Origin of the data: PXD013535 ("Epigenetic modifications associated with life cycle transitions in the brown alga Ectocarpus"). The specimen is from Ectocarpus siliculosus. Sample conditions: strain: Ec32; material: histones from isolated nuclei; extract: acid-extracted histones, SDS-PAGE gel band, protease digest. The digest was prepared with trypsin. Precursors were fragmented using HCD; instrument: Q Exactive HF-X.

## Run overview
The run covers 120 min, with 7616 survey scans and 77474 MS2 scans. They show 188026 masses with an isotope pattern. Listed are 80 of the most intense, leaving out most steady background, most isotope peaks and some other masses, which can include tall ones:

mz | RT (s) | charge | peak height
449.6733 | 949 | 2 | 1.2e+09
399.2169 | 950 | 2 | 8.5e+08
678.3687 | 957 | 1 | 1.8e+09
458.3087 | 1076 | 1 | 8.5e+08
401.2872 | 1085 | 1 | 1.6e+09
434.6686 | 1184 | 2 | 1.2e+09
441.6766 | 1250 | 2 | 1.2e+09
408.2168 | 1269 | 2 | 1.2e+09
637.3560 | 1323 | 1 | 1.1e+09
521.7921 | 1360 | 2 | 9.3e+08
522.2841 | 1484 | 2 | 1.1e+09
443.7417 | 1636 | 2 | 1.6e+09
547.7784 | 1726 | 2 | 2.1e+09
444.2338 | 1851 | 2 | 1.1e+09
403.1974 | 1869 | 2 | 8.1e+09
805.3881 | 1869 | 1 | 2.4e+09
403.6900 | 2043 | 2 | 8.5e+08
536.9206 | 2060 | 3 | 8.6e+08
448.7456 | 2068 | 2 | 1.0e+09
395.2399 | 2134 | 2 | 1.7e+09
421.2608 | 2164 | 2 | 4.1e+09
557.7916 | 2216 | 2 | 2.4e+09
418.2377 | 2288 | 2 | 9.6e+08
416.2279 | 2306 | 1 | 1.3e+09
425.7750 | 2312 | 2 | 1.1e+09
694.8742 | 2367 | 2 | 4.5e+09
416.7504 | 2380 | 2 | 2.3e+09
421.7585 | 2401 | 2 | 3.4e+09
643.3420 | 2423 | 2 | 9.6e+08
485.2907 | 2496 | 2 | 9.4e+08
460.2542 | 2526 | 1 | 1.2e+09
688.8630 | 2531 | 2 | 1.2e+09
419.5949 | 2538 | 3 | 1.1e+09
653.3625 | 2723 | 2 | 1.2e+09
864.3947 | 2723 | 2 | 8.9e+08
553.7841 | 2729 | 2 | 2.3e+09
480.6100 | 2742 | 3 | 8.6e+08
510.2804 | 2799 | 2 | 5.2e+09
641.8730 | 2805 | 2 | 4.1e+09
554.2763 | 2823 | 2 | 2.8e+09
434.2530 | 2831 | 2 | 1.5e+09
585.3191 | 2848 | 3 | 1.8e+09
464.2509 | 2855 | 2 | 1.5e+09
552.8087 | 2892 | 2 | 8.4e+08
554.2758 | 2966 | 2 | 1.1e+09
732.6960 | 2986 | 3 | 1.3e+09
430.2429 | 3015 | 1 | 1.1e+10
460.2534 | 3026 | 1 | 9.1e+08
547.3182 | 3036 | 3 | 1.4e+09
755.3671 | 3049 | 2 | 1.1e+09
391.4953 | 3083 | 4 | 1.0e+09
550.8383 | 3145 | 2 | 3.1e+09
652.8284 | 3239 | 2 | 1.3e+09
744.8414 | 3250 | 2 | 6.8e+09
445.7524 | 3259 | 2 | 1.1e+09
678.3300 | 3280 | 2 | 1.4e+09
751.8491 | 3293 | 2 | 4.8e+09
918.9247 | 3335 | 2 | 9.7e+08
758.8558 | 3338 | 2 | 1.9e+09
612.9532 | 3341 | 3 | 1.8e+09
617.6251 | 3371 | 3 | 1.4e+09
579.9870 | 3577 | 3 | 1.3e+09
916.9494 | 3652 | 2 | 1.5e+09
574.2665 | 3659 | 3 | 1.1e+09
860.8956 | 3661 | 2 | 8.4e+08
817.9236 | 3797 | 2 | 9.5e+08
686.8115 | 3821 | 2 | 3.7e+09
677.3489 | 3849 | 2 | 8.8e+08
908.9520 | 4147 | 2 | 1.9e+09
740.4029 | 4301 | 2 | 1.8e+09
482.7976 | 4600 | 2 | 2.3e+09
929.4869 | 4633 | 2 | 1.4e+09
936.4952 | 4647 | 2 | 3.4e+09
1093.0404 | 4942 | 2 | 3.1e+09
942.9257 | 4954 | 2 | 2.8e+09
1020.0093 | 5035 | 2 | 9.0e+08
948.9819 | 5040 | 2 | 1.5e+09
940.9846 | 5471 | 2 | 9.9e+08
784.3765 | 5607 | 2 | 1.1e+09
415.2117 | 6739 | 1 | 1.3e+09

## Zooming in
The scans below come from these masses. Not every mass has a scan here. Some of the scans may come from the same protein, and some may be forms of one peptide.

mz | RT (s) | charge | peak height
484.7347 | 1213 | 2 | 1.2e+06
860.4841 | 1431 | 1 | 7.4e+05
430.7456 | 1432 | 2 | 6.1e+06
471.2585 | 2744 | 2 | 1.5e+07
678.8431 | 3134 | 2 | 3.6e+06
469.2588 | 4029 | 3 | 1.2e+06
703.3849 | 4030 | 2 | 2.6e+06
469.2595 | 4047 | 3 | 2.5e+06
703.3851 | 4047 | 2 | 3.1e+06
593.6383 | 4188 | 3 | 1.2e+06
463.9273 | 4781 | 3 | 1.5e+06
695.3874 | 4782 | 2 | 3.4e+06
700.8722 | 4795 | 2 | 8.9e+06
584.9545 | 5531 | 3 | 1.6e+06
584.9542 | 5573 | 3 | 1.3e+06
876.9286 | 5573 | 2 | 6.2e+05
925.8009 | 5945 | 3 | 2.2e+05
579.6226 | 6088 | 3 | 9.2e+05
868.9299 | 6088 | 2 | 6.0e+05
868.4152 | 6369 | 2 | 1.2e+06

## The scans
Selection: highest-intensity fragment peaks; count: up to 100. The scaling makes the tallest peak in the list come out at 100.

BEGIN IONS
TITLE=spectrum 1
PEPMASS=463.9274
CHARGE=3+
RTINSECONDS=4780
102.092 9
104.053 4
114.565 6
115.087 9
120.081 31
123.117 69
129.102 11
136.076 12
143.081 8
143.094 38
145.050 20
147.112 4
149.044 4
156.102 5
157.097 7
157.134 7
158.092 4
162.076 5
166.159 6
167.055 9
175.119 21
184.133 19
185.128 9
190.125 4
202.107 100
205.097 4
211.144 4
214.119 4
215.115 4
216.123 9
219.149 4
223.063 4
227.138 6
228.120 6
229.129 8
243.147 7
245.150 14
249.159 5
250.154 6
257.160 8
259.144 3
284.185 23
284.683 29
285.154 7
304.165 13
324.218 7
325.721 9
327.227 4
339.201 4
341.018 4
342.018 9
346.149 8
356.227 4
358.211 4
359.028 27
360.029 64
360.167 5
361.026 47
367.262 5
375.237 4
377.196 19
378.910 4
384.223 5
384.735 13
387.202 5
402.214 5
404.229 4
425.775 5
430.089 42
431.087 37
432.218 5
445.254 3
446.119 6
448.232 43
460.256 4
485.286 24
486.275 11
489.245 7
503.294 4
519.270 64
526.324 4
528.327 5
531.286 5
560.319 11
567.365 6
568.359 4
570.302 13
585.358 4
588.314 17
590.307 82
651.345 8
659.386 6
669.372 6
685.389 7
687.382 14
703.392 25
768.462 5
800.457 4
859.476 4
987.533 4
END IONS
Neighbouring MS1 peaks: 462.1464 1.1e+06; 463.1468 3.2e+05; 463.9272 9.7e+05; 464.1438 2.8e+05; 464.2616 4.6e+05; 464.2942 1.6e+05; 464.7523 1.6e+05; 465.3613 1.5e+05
Possible peptides:
1. VGFVGAGVIAAAMAR (0.99)
From: Ornithine cyclodeaminase (OCD, D8LRH6)
Peak labels:
immonium M 104.053
immonium F 120.081
a2 129.102
b2 157.097
y1-NH3 158.092
y1 175.119
int(AAA) 214.119
y2-NH3 229.129
int(VGAG) 285.154
b3 304.165
y3-NH3 360.167
y3 377.196
y4 448.232
b5 460.256
y5 519.270
a7 560.319
b7-H2O 570.302
b7 588.314
y6 590.307
a8 659.386
b8-H2O 669.372
b8 687.382
y7 703.392
y9 859.476
y11 987.533

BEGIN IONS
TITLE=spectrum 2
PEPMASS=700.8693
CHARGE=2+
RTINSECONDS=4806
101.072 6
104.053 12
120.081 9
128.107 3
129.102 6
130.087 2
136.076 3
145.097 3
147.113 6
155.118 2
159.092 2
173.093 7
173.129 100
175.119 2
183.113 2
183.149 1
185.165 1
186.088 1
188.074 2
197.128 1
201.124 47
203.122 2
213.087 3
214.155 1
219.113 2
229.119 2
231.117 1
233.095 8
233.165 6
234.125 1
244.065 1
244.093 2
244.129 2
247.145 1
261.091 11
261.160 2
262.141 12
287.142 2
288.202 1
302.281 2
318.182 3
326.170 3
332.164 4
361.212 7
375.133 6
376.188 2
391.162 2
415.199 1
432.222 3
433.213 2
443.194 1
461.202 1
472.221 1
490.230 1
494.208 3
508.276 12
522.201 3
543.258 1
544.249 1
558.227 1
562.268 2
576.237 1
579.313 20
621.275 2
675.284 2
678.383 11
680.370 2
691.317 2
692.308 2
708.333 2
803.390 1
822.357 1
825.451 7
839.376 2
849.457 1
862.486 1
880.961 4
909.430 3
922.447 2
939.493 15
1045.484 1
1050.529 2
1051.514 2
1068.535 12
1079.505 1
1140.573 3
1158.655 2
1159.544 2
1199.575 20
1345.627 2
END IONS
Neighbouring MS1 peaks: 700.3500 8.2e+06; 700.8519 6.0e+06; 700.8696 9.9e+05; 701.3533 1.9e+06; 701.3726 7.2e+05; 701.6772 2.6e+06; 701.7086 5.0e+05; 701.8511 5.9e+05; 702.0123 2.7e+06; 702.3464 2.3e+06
Possible peptides:
1. LFDYDTVTSVLK (0.90)
From: Ornithine cyclodeaminase (OCD, D8LRH6)
Peak labels:
immonium F 120.081
y1-H2O 129.102
y1-NH3 130.087
immonium Y 136.076
y1 147.113
a2 233.165
b2 261.160
b3 376.188
y8 862.486
y10 1140.573
Likely also present: TVMENFVAFVDK [z=2] - b2 201.124, y2 262.141, b3 332.164, y4 508.276, y5 579.313, y6 678.383, y7 825.451, y8 939.493, y9 1068.535, y10 1199.575

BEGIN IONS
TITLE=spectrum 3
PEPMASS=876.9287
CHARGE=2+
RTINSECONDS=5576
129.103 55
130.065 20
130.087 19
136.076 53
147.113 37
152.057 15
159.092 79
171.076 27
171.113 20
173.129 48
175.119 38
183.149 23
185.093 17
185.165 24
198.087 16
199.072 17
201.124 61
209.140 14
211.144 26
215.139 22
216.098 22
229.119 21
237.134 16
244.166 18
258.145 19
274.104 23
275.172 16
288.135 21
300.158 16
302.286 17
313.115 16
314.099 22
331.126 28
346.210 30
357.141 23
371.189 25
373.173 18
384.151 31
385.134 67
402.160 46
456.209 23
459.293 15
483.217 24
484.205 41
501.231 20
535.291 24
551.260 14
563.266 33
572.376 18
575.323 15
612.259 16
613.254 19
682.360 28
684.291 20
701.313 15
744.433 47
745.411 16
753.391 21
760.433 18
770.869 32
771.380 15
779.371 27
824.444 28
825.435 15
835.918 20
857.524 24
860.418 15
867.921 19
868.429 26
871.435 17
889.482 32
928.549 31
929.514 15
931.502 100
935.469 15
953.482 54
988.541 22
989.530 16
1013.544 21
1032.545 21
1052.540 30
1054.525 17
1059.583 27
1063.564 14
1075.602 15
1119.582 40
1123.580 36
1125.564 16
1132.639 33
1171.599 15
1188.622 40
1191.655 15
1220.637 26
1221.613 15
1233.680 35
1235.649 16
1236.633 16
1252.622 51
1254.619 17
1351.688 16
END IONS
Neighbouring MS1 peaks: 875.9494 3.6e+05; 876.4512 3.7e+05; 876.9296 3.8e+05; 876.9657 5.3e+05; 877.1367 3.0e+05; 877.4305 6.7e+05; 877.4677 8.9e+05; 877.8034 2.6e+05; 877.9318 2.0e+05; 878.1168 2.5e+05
Possible peptides:
1. QSDAVEAVEAAFGM(ox)LAK (0.99)
From: Ornithine cyclodeaminase (OCD, D8LRH6)
Peak labels:
y1-H2O 129.103
y1-NH3 130.087
y1 147.113
b2-H2O 198.087
b2-NH3 199.072
y2-NH3 201.124
b2 216.098
int(SDA) 274.104
int(AVE) 300.158
b3-H2O 313.115
b3-NH3 314.099
b3 331.126
int(SDAV) 373.173
b4-H2O 384.151
b4-NH3 385.134
b4 402.160
b5-H2O 483.217
b5-NH3 484.205
b5 501.231
y5 535.291
b6-H2O 612.259
b6-NH3 613.254
y6 682.360
b7-NH3 684.291
b7 701.313
y7 753.391
y8-CH4SO 760.433
y8 824.444
parent-H2O++ 867.921
parent-NH3++ 868.429
y9-CH4SO 889.482
y9-H2O 935.469
y9 953.482
y10-CH4SO 988.541
y10 1052.540
y11-CH4SO 1059.583
y11 1123.580
y12-CH4SO 1188.622
y12 1252.622
y13 1351.688
Likely also present: SLTSMTGFALGDLLAQK [z=2] - y2 275.172, y3 346.210, y4 459.293, y5 572.376, y9 928.549, y11 1132.639, y12 1233.680

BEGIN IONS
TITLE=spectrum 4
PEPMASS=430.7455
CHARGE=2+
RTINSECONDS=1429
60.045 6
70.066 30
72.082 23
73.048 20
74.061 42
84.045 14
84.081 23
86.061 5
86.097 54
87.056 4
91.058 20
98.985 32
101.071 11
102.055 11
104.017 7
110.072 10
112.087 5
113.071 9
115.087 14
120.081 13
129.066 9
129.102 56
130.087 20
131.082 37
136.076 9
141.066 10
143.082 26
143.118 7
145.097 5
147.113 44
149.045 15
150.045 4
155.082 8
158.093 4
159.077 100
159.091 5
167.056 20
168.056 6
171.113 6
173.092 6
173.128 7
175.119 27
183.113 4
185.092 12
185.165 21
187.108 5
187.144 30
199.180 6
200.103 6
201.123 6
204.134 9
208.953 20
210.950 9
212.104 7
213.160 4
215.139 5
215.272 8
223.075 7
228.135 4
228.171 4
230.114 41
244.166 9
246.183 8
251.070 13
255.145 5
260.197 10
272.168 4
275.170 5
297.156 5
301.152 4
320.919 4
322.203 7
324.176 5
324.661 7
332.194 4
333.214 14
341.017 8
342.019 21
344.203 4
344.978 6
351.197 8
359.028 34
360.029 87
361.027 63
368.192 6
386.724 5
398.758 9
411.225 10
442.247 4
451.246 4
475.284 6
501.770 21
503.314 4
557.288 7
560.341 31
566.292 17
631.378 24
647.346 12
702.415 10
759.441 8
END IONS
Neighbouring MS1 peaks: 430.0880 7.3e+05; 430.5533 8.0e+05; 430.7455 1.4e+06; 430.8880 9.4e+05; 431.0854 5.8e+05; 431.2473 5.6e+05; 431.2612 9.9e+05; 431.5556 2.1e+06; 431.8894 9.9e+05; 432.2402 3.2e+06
Possible peptides:
1. TGAAGAVSVK (0.99)
From: Ornithine cyclodeaminase (OCD, D8LRH6)
Peak labels:
immonium S 60.045
immonium V 72.082
a1 74.061
immonium K-NH3 84.081
y1-H2O 129.102
y1-NH3 130.087
a2 131.082
b2-H2O 141.066
y1 147.113
b2 159.077
int(GAA) 200.103
b3-H2O 212.104
int(GAV) 228.135
y2-H2O 228.171
b3 230.114
y2 246.183
b4 301.152
y3 333.214
y5 503.314
y6 560.341
y7 631.378
y8 702.415
y9 759.441

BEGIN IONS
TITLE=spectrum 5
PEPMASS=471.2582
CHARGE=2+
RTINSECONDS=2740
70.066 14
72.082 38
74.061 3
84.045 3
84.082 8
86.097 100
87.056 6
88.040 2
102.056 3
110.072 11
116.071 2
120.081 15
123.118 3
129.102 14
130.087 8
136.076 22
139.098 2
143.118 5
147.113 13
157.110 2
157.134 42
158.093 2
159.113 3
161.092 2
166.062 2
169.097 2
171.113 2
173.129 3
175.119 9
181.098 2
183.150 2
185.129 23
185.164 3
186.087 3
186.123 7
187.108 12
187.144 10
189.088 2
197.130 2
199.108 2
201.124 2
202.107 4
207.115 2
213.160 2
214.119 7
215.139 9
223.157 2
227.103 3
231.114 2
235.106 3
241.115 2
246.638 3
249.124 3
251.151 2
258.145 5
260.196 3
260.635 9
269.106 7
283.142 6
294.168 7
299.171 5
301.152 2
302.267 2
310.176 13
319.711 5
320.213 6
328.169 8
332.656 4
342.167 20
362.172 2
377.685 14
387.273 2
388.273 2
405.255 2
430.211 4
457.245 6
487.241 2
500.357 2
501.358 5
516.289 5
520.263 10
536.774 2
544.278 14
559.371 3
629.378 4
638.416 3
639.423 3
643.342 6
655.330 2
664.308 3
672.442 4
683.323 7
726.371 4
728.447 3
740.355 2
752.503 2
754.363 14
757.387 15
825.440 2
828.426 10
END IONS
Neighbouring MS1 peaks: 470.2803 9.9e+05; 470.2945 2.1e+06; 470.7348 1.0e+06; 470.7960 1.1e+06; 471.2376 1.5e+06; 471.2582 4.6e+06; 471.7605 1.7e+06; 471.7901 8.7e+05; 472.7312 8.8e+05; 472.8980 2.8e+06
Possible peptides:
1. LANVSFYK (0.99)
From: Ornithine cyclodeaminase (OCD, D8LRH6)
Peak labels:
immonium V 72.082
immonium K-NH3 84.082
immonium L/I 86.097
immonium N 87.056
immonium F 120.081
y1-H2O 129.102
y1-NH3 130.087
immonium Y 136.076
y1 147.113
a2 157.134
int(AN-CO) 158.093
int(VS-CO) 159.113
int(VS-H2O) 169.097
b2 185.129
int(AN) 186.087
int(NV-CO) 186.123
int(VS) 187.108
int(SF-CO) 207.115
int(NV) 214.119
int(SF) 235.106
int(NVS-H2O) 283.142
b3 299.171
int(NVS) 301.152
y2 310.176
y3 457.245
y4 544.278
y5 643.342
y6-NH3 740.355
y6 757.387
y7 828.426

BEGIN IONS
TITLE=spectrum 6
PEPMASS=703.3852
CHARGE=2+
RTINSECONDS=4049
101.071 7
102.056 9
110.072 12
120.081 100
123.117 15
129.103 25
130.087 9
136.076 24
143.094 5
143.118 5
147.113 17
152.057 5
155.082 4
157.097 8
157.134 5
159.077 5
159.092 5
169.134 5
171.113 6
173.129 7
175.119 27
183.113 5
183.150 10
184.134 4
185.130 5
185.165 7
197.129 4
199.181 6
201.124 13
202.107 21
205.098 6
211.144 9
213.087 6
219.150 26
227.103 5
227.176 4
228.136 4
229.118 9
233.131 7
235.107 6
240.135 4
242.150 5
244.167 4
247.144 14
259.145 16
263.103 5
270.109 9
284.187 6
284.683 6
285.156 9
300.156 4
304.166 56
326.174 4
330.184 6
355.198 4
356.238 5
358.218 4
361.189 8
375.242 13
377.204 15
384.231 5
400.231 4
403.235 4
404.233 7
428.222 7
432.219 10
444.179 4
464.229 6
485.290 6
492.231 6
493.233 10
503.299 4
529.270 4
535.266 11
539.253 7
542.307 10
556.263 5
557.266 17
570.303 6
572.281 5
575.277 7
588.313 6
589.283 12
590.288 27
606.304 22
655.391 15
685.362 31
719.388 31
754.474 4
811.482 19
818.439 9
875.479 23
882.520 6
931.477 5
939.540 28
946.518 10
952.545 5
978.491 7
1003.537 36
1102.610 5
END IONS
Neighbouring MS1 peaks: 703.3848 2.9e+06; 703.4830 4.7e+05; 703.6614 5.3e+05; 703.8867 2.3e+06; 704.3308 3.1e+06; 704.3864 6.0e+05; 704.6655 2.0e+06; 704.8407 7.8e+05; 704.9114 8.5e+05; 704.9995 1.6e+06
Relative to scan 1, this peptide measures about 16.00 Da heavier. The peaks in common include scan 1's b2, b3, b7 and y1. Shifted by that mass: that scan's y4 to 464.229, y5 to 535.266, y6 to 606.304, y7 to 719.388, y9 to 875.479.
Possible peptides:
1. VGFVGAGVIAAAM(ox)AR (0.99)
From: Ornithine cyclodeaminase (OCD, D8LRH6)
Peak labels:
immonium F 120.081
a2 129.103
b2 157.097
y1 175.119
int(VGA) 228.136
int(VGAG) 285.156
b3 304.166
int(GFVG) 361.189
a4 375.242
y4-CH4SO 400.231
b4 403.235
y4 464.229
y5 535.266
y6-CH4SO 542.307
b7-H2O 570.303
b7 588.313
y6-NH3 589.283
y6 606.304
y7-CH4SO 655.391
y7 719.388
y9-CH4SO 811.482
y9 875.479
y10-CH4SO 882.520
y11-CH4SO 939.540
y10 946.518
y11 1003.537
y12 1102.610

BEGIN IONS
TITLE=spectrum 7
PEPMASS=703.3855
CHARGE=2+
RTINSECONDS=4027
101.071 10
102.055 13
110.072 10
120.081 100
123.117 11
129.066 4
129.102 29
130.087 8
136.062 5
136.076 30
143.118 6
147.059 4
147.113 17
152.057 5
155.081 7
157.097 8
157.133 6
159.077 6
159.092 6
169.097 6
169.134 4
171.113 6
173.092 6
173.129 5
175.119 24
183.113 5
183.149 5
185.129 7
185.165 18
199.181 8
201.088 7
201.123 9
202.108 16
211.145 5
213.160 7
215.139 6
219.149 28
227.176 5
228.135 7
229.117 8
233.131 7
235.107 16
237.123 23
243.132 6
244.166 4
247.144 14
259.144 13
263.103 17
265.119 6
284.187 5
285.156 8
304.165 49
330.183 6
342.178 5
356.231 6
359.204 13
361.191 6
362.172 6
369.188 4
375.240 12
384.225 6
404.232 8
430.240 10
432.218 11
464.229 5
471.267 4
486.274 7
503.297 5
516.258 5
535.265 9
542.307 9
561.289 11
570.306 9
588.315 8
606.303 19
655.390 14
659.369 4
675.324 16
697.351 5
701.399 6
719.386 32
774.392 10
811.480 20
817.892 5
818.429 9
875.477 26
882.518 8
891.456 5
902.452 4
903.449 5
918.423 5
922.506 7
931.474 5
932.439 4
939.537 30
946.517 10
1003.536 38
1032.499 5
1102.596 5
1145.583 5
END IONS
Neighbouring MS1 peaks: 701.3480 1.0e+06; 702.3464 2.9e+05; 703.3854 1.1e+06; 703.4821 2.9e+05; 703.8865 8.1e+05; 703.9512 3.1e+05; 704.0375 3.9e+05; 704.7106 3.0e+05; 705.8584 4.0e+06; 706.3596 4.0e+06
Same precursor as scan 6 and at about the same time. Shared peaks include that scan's y4, y5, y6, y7, y9, y10, y11 and y12.
Possible peptides:
1. VGFVGAGVIAAAM(ox)AR (0.99)
From: Ornithine cyclodeaminase (OCD, D8LRH6)
Peak labels:
immonium F 120.081
a2 129.102
b2 157.097
y1 175.119
int(VGA) 228.135
int(VGAG) 285.156
b3 304.165
y4 464.229
y5-CH4SO 471.267
y5 535.265
y6-CH4SO 542.307
b7-H2O 570.306
b7 588.315
y6 606.303
y7-CH4SO 655.390
y7 719.386
y9-CH4SO 811.480
y9 875.477
y10-CH4SO 882.518
y11-CH4SO 939.537
y10 946.517
y11 1003.536
y12 1102.596

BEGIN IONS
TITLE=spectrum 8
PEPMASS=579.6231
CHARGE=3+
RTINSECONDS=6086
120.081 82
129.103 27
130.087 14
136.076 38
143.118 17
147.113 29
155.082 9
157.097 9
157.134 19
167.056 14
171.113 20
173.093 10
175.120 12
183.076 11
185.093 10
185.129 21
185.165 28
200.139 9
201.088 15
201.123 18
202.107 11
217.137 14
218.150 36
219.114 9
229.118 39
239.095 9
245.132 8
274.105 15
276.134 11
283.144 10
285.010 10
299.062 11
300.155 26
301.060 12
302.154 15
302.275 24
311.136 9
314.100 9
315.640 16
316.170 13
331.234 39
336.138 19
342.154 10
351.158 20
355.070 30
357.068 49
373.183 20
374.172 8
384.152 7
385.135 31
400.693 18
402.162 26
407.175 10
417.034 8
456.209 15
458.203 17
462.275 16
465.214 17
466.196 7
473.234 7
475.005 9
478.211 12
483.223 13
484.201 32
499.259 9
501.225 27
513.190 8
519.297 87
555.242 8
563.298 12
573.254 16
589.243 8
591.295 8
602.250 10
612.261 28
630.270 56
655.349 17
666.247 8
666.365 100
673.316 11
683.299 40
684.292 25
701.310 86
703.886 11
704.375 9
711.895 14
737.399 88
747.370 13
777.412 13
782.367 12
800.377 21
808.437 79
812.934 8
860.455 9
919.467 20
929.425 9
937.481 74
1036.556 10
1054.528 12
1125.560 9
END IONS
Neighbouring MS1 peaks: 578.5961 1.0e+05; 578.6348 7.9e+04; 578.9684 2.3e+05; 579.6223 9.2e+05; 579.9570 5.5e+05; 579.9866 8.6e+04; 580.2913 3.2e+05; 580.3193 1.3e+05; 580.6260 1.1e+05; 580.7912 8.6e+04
Against scan 3, the neutral mass is about 16.00 Da lighter. The peaks in common include scan 3's b4, b5, b7 and y1. Moved by the same mass: scan 3's y5 to 519.297, y6 to 666.365, y7 to 737.399, y8 to 808.437, y9 to 937.481.
Possible peptides:
1. QSDAVEAVEAAFGMLAK (0.99)
From: Ornithine cyclodeaminase (OCD, D8LRH6)
Peak labels:
immonium F 120.081
y1-H2O 129.103
y1-NH3 130.087
int(AV-CO) 143.118
y1 147.113
int(LA-CO) 157.134
int(AV) 171.113
int(EA-CO) 173.093
int(EA-H2O) 183.076
int(LA) 185.129
y2-H2O 200.139
int(EA) 201.088
y2-NH3 201.123
int(ML-CO) 217.137
y2 218.150
int(AF) 219.114
int(VE) 229.118
int(ML) 245.132
int(SDA) 274.105
int(AFG) 276.134
int(AVE) 300.155
int(GML) 302.154
b3-NH3 314.100
int(MLA) 316.170
y3 331.234
int(FGM) 336.138
b4-H2O 384.152
b4-NH3 385.135
b4 402.162
int(AFGM) 407.175
y4 462.275
a5 473.234
b5-H2O 483.223
b5-NH3 484.201
b5 501.225
y5 519.297
b6-H2O 612.261
b6 630.270
y6 666.365
a7 673.316
b7-H2O 683.299
b7-NH3 684.292
b7 701.310
y7 737.399
b8-H2O 782.367
b8 800.377
y8 808.437
y9-H2O 919.467
b9 929.425
y9 937.481
y10 1036.556

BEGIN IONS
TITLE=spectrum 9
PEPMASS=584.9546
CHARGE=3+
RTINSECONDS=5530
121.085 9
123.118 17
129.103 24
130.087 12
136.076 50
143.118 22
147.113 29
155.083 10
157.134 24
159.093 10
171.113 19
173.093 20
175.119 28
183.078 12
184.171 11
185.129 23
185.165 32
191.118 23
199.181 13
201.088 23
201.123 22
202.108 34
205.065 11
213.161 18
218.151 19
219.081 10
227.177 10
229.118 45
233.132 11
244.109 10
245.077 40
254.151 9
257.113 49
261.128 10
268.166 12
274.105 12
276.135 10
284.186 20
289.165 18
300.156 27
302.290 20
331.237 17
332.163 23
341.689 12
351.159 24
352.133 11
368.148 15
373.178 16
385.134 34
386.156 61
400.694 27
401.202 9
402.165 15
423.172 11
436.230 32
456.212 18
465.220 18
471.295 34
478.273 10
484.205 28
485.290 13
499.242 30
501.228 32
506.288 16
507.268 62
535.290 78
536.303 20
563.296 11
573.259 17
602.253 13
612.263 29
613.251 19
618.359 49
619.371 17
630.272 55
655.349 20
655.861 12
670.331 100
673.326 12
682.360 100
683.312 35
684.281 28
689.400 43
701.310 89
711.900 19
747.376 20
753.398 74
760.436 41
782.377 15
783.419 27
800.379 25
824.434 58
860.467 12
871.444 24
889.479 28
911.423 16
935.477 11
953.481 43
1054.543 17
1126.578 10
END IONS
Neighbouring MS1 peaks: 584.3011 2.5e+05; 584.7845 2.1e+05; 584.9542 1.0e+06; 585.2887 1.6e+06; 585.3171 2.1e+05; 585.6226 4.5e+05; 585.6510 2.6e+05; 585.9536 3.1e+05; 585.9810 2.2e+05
Same neutral mass as scan 3, at another charge. Shared peaks include scan 3's b5, b7, y1, y5, y6, y7, y8 and y9.
Possible peptides:
1. QSDAVEAVEAAFGM(ox)LAK (0.99)
From: Ornithine cyclodeaminase (OCD, D8LRH6)
Peak labels:
y1-H2O 129.103
y1-NH3 130.087
y1 147.113
y2-NH3 201.123
y2 218.151
int(SDA) 274.105
int(AFG) 276.135
int(AVE) 300.156
y3 331.237
int(M(ox)LA) 332.163
y6++ 341.689
int(FGM(ox)) 352.133
b4-NH3 385.134
b4 402.165
int(AFGM(ox)) 423.172
int(FGM(ox)L) 465.220
y5-CH4SO 471.295
y4 478.273
b5-NH3 484.205
b5 501.228
y5 535.290
b6-H2O 612.263
b6-NH3 613.251
y6-CH4SO 618.359
b6 630.272
y6 682.360
b7-H2O 683.312
b7-NH3 684.281
y7-CH4SO 689.400
b7 701.310
y7 753.398
y8-CH4SO 760.436
b8-H2O 782.377
b8 800.379
y8 824.434
y9-CH4SO 889.479
b9-H2O 911.423
y9-H2O 935.477
y9 953.481

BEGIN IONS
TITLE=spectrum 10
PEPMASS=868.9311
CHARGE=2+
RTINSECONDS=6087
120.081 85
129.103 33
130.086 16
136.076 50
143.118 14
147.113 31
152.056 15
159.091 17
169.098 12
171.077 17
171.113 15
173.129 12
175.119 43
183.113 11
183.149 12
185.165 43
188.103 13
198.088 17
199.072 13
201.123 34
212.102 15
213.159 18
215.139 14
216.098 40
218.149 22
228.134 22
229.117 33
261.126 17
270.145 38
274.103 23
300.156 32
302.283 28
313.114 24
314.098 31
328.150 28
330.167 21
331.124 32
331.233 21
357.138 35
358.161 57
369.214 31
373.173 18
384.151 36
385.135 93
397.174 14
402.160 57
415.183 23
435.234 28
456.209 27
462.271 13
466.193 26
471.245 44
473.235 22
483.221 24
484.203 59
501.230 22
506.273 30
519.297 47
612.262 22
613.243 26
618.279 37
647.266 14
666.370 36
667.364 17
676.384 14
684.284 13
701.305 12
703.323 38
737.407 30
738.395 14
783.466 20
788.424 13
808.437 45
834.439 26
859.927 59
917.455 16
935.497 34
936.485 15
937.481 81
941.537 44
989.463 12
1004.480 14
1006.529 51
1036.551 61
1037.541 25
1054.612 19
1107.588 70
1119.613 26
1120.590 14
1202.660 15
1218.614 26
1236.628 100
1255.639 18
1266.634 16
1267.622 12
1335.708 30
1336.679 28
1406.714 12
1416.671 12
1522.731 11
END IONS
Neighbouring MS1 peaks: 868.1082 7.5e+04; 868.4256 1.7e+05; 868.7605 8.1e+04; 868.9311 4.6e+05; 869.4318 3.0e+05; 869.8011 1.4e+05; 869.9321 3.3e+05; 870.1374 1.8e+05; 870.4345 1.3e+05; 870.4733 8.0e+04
Same neutral mass as scan 8, in a different charge state and at about the same time. The peaks in common include that scan's y3, y4, y5, y6, y7, y8, y9 and y10.
Possible peptides:
1. QSDAVEAVEAAFGMLAK (0.99)
From: Ornithine cyclodeaminase (OCD, D8LRH6)
Peak labels:
immonium F 120.081
y1-H2O 129.103
y1-NH3 130.086
int(AV-CO) 143.118
y1 147.113
int(AV) 171.113
a2 188.103
b2-H2O 198.088
b2-NH3 199.072
y2-NH3 201.123
b2 216.098
y2 218.149
int(VE) 229.117
int(SDA) 274.103
int(AVE) 300.156
b3-H2O 313.114
b3-NH3 314.098
b3 331.124
y3 331.233
int(SDAV) 373.173
b4-H2O 384.151
b4-NH3 385.135
b4 402.160
int(DAVE) 415.183
y4 462.271
a5 473.235
b5-H2O 483.221
b5-NH3 484.203
b5 501.230
y5 519.297
b6-H2O 612.262
b6-NH3 613.243
y6 666.370
b7-NH3 684.284
b7 701.305
y7 737.407
y8 808.437
parent-H2O++ 859.927
y9 937.481
y10 1036.551
y11 1107.588
y12-H2O 1218.614
y12 1236.628
y13 1335.708

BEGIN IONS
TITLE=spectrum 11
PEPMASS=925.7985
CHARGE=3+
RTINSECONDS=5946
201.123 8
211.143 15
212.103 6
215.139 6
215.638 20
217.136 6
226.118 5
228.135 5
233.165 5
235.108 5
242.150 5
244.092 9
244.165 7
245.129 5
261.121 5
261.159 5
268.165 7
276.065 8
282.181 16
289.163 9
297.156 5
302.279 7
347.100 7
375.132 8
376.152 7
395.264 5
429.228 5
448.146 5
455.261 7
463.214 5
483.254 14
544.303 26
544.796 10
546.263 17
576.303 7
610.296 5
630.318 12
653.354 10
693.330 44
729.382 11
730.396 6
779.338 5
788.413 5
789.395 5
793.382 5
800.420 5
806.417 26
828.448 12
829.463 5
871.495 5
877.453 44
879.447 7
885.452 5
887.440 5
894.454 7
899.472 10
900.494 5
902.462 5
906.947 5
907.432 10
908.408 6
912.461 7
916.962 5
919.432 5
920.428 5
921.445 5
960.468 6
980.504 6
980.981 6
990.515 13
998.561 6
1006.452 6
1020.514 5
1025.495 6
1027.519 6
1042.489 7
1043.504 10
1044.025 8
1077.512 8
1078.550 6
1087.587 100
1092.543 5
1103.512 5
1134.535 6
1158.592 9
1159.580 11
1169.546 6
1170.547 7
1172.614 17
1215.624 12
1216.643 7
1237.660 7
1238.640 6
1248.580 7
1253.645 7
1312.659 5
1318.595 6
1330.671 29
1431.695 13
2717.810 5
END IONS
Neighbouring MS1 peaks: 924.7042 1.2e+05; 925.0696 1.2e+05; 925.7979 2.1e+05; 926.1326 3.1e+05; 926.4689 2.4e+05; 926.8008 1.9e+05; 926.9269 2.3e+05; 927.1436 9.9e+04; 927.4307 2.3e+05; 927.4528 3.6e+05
Possible peptides:
1. GLPAGSGIFVVC(cam)DATN(deam)GAPLAIFQENR (0.90)
From: Ornithine cyclodeaminase (OCD, D8LRH6)
Peak labels:
int(LP) 211.143
int(PAG) 226.118
int(IF-CO) 233.165
int(EN) 244.092
int(IF) 261.159
b3 268.165
int(C(cam)D) 276.065
int(LPA) 282.181
y2 289.163
int(C(cam)DA) 347.100
int(VC(cam)D) 375.132
int(PLAI) 395.264
int(C(cam)DAT) 448.146
a6 455.261
b6 483.254
y9++ 544.303
y4 546.263
b8 653.354
y5 693.330
y6-H2O 788.413
y6-NH3 789.395
b9 800.420
y6 806.417
y7 877.453
b11 998.561
y9 1087.587
b12 1158.592
y11 1215.624
y12-H2O 1312.659
y12 1330.671
y13 1431.695

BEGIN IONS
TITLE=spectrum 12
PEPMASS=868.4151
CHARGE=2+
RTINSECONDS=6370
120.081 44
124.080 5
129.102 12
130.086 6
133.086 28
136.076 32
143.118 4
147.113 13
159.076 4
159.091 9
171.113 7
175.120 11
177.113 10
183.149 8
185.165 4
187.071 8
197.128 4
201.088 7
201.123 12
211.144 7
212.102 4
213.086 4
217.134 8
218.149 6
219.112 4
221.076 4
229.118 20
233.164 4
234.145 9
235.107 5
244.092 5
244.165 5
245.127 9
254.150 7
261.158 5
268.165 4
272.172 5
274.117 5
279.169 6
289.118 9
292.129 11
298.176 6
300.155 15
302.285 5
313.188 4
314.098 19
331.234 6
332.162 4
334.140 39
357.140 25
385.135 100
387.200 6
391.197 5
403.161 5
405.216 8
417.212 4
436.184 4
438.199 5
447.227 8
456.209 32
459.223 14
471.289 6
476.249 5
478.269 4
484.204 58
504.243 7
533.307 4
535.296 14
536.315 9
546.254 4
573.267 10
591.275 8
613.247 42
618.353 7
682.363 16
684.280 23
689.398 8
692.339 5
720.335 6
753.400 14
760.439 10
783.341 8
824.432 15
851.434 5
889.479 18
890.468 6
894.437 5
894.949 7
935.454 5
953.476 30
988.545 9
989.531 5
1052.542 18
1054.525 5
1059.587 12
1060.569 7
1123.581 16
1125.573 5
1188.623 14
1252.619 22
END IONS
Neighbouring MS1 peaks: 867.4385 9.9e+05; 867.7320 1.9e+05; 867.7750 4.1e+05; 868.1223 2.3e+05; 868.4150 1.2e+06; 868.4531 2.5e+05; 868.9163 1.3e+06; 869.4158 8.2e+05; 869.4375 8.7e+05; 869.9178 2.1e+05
Compared with scan 9, the neutral mass is about 17.03 Da lighter. Shared peaks include that scan's y2, y3, y4, y5, y6, y7, y8 and y9. Shifted by that mass: that scan's b4 to 385.135, b5 to 484.204, b6 to 613.247, b7 to 684.280.
Possible peptides:
1. (pyro)-QSDAVEAVEAAFGM(ox)LAK (0.99)
From: Ornithine cyclodeaminase (OCD, D8LRH6)
Peak labels:
immonium F 120.081
y1-H2O 129.102
y1-NH3 130.086
int(AV-CO) 143.118
y1 147.113
int(DA-CO) 159.076
int(AV) 171.113
int(DA) 187.071
int(EA) 201.088
y2-NH3 201.123
y2 218.149
int(AF) 219.112
int(VE) 229.118
int(AVE) 300.155
b3 314.098
y3 331.234
int(M(ox)LA) 332.162
a4 357.140
b4 385.135
a5 456.209
y5-CH4SO 471.289
y4 478.269
b5 484.204
y5 535.296
b6 613.247
y6 682.363
b7 684.280
y7-CH4SO 689.398
y7 753.400
y8-CH4SO 760.439
y8 824.432
y9-CH4SO 889.479
y9 953.476
y10-CH4SO 988.545
y10 1052.542
y11-CH4SO 1059.587
y11 1123.581
y12-CH4SO 1188.623
y12 1252.619

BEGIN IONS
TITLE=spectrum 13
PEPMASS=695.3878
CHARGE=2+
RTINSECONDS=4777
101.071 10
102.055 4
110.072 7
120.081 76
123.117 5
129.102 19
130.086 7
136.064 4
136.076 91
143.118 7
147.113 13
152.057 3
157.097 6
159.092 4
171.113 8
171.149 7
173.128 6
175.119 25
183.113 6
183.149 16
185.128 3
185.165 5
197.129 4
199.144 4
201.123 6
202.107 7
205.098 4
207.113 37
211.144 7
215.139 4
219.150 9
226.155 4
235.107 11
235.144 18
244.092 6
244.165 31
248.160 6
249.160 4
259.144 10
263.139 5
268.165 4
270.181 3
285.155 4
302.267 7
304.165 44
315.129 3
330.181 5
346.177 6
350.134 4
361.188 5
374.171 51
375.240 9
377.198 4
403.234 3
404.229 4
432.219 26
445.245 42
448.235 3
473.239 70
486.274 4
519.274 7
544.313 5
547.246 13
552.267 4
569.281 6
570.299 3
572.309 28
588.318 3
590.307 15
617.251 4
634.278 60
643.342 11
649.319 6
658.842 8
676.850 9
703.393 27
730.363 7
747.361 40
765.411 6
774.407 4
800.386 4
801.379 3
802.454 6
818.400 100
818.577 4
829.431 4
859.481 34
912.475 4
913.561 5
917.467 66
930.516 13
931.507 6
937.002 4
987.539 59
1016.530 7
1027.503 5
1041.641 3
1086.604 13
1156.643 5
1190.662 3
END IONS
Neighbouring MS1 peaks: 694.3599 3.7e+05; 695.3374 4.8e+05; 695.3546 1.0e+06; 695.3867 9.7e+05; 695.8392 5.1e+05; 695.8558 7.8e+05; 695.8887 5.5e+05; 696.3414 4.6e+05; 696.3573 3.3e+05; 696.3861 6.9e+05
Same neutral mass as scan 1, in a different charge state and at about the same time. Recurring here: scan 1's y1, y3, y4, y5, y6, y7, y9 and y11.
Possible peptides:
1. VGFVGAGVIAAAMAR (0.99)
From: Ornithine cyclodeaminase (OCD, D8LRH6)
Peak labels:
immonium F 120.081
a2 129.102
b2 157.097
y1 175.119
int(GVI) 270.181
int(VGAG) 285.155
b3 304.165
int(GFVG) 361.188
a4 375.240
y3 377.198
b4 403.234
y4 448.235
y5 519.274
b7-H2O 570.299
b7 588.318
y6 590.307
y7 703.393
y8 802.454
y9 859.481
y10 930.516
y11 987.539
y12 1086.604

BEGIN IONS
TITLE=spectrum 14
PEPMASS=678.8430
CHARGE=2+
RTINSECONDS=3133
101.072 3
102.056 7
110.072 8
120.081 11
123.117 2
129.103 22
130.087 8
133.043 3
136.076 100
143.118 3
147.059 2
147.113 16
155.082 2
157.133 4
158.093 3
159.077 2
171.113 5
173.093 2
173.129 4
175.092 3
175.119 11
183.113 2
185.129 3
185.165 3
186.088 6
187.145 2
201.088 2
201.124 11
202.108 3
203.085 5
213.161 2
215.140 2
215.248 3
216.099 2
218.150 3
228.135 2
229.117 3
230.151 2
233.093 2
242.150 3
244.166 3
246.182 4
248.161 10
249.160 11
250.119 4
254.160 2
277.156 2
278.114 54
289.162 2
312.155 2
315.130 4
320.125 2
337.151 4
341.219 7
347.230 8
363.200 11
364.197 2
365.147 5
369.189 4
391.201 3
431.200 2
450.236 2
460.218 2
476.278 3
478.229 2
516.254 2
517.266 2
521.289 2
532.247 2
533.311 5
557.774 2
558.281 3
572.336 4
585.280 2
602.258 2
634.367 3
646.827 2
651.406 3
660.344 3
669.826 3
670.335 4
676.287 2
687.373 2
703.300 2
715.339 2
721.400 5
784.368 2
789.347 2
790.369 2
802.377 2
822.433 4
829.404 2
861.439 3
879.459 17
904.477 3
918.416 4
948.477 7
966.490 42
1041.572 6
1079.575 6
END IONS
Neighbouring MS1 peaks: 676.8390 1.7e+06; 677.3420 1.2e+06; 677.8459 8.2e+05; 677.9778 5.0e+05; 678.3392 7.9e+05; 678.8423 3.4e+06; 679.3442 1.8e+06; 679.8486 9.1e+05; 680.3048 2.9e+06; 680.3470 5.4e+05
Possible peptides:
1. GGYISGTSTWTVK (0.99)
From: Ornithine cyclodeaminase (OCD, D8LRH6)
Peak labels:
y1-H2O 129.103
y1-NH3 130.087
immonium Y 136.076
y1 147.113
int(GT) 159.077
int(IS-CO) 173.129
int(IS-H2O) 183.113
int(IS) 201.124
y2 246.182
int(YI-CO) 249.160
a3 250.119
int(YI) 277.156
b3 278.114
y3 347.230
b4 391.201
a5 450.236
b5-H2O 460.218
b5 478.229
y4 533.311
parent-NH3++ 670.335
y7 822.433
y8 879.459
y9-H2O 948.477
y9 966.490
y10 1079.575

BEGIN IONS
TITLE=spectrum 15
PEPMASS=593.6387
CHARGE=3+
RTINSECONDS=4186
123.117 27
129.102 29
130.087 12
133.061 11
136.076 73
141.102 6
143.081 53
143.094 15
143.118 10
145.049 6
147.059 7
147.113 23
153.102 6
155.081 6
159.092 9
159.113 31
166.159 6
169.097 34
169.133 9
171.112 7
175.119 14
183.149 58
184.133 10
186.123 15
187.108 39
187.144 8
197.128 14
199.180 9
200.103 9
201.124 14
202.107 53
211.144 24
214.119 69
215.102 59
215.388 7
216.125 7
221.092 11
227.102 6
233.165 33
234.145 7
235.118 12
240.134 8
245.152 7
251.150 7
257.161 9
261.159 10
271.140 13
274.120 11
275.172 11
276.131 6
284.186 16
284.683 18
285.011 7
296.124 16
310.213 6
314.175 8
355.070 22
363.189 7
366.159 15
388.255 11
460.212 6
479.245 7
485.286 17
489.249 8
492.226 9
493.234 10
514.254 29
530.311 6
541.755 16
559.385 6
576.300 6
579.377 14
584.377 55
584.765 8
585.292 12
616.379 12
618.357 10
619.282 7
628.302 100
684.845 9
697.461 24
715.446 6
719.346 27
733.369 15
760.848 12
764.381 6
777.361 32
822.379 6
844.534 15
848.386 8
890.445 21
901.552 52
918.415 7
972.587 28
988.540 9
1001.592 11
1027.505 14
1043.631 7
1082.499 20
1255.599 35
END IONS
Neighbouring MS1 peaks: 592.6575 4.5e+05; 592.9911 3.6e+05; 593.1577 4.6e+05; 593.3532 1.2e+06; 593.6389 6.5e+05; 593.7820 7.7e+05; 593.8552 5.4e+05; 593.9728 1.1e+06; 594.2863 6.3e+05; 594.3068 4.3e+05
Possible peptides:
1. VDVPIPMHIGIDESEK (0.99)
From: Ornithine cyclodeaminase (OCD, D8LRH6)
Peak labels:
y1-H2O 129.102
y1-NH3 130.087
y1 147.113
a2 187.108
b2 215.102
int(VPI) 310.213
b3 314.175
y3 363.189
int(PMH) 366.159
int(IPMH) 479.245
y13+++ 489.249
y4 492.226
y9++ 514.254
y11++ 628.302
y12++ 684.845
y13++ 733.369
y7 777.361
y8 890.445
y9 1027.505
y11 1255.599
Likely also present: AAAAGFLPVLGAK [z=2] - b2 143.081, b3 214.119, y3 275.172, y4 388.255, y6 584.377, y7 697.461, y9 901.552, y10 972.587

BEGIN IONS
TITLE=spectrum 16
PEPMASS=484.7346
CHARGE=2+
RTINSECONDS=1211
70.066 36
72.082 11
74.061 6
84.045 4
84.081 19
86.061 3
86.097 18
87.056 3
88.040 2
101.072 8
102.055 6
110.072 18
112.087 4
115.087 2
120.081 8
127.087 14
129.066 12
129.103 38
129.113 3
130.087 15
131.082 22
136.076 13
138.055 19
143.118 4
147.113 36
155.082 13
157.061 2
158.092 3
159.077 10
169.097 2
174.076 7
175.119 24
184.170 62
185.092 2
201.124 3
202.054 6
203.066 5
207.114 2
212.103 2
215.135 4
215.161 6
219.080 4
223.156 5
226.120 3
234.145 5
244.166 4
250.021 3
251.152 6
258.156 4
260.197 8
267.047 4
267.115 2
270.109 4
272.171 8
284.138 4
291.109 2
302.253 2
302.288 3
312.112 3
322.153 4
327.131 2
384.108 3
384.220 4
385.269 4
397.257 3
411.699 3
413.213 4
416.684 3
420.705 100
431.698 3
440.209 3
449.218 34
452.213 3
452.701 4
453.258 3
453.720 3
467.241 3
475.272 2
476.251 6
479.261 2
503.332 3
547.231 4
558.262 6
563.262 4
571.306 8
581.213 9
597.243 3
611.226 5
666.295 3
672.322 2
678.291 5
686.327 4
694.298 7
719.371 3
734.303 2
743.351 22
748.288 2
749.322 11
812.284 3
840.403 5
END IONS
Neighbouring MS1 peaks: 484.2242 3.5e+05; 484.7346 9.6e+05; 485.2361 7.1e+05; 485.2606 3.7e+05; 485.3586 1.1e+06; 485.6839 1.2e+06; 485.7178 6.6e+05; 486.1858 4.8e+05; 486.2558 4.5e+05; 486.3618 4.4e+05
Possible peptides:
1. AGPGDC(pam)HIK (0.90)
From: Ornithine cyclodeaminase (OCD, D8LRH6)
Peak labels:
immonium P 70.066
immonium K-NH3 84.081
immonium L/I 86.097
immonium D 88.040
a2 101.072
immonium H 110.072
b2 129.066
y1-H2O 129.103
y1-NH3 130.087
y1 147.113
int(GPG) 212.103
b3 226.120
y2 260.197
int(PGD) 270.109
int(GPGD) 327.131
y3 397.257
y7-H2O++ 411.699
y7++ 420.705
y8-H2O++ 440.209
y8++ 449.218
y4 571.306
int(PGDC(pam)H) 581.213
y5 686.327
int(PGDC(pam)HI) 694.298
y6 743.351
y7 840.403

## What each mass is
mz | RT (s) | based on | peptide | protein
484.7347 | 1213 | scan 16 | AGPGDC(pam)HIK | OCD
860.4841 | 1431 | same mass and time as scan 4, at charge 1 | TGAAGAVSVK | OCD
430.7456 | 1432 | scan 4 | TGAAGAVSVK | OCD
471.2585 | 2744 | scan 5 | LANVSFYK | OCD
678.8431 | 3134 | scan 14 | GGYISGTSTWTVK | OCD
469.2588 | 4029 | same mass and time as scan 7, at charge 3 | VGFVGAGVIAAAM(ox)AR | OCD
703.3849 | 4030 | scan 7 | VGFVGAGVIAAAM(ox)AR | OCD
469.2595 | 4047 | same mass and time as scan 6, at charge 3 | VGFVGAGVIAAAM(ox)AR | OCD
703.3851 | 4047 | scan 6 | VGFVGAGVIAAAM(ox)AR | OCD
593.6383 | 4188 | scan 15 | VDVPIPMHIGIDESEK | OCD
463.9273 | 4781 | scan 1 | VGFVGAGVIAAAMAR | OCD
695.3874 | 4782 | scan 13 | VGFVGAGVIAAAMAR | OCD
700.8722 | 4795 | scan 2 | LFDYDTVTSVLK | OCD
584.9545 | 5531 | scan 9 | QSDAVEAVEAAFGM(ox)LAK | OCD
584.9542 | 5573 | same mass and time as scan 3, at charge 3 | QSDAVEAVEAAFGM(ox)LAK | OCD
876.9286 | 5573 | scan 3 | QSDAVEAVEAAFGM(ox)LAK | OCD
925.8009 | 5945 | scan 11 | GLPAGSGIFVVC(cam)DATN(deam)GAPLAIFQENR | OCD
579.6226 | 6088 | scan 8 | QSDAVEAVEAAFGMLAK | OCD
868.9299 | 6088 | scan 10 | QSDAVEAVEAAFGMLAK | OCD
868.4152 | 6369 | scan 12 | (pyro)-QSDAVEAVEAAFGM(ox)LAK | OCD

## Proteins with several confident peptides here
- Scans 1, 2, 3, 4, 5, 6, 7, 8, 9, 10, 11, 12, 13, 14, 15 and 16: 9 peptides of Ornithine cyclodeaminase (OCD, D8LRH6). These scans cover residues 56-84, 87-132, 137-163, 170-179 and 189-203 of its 348 residues.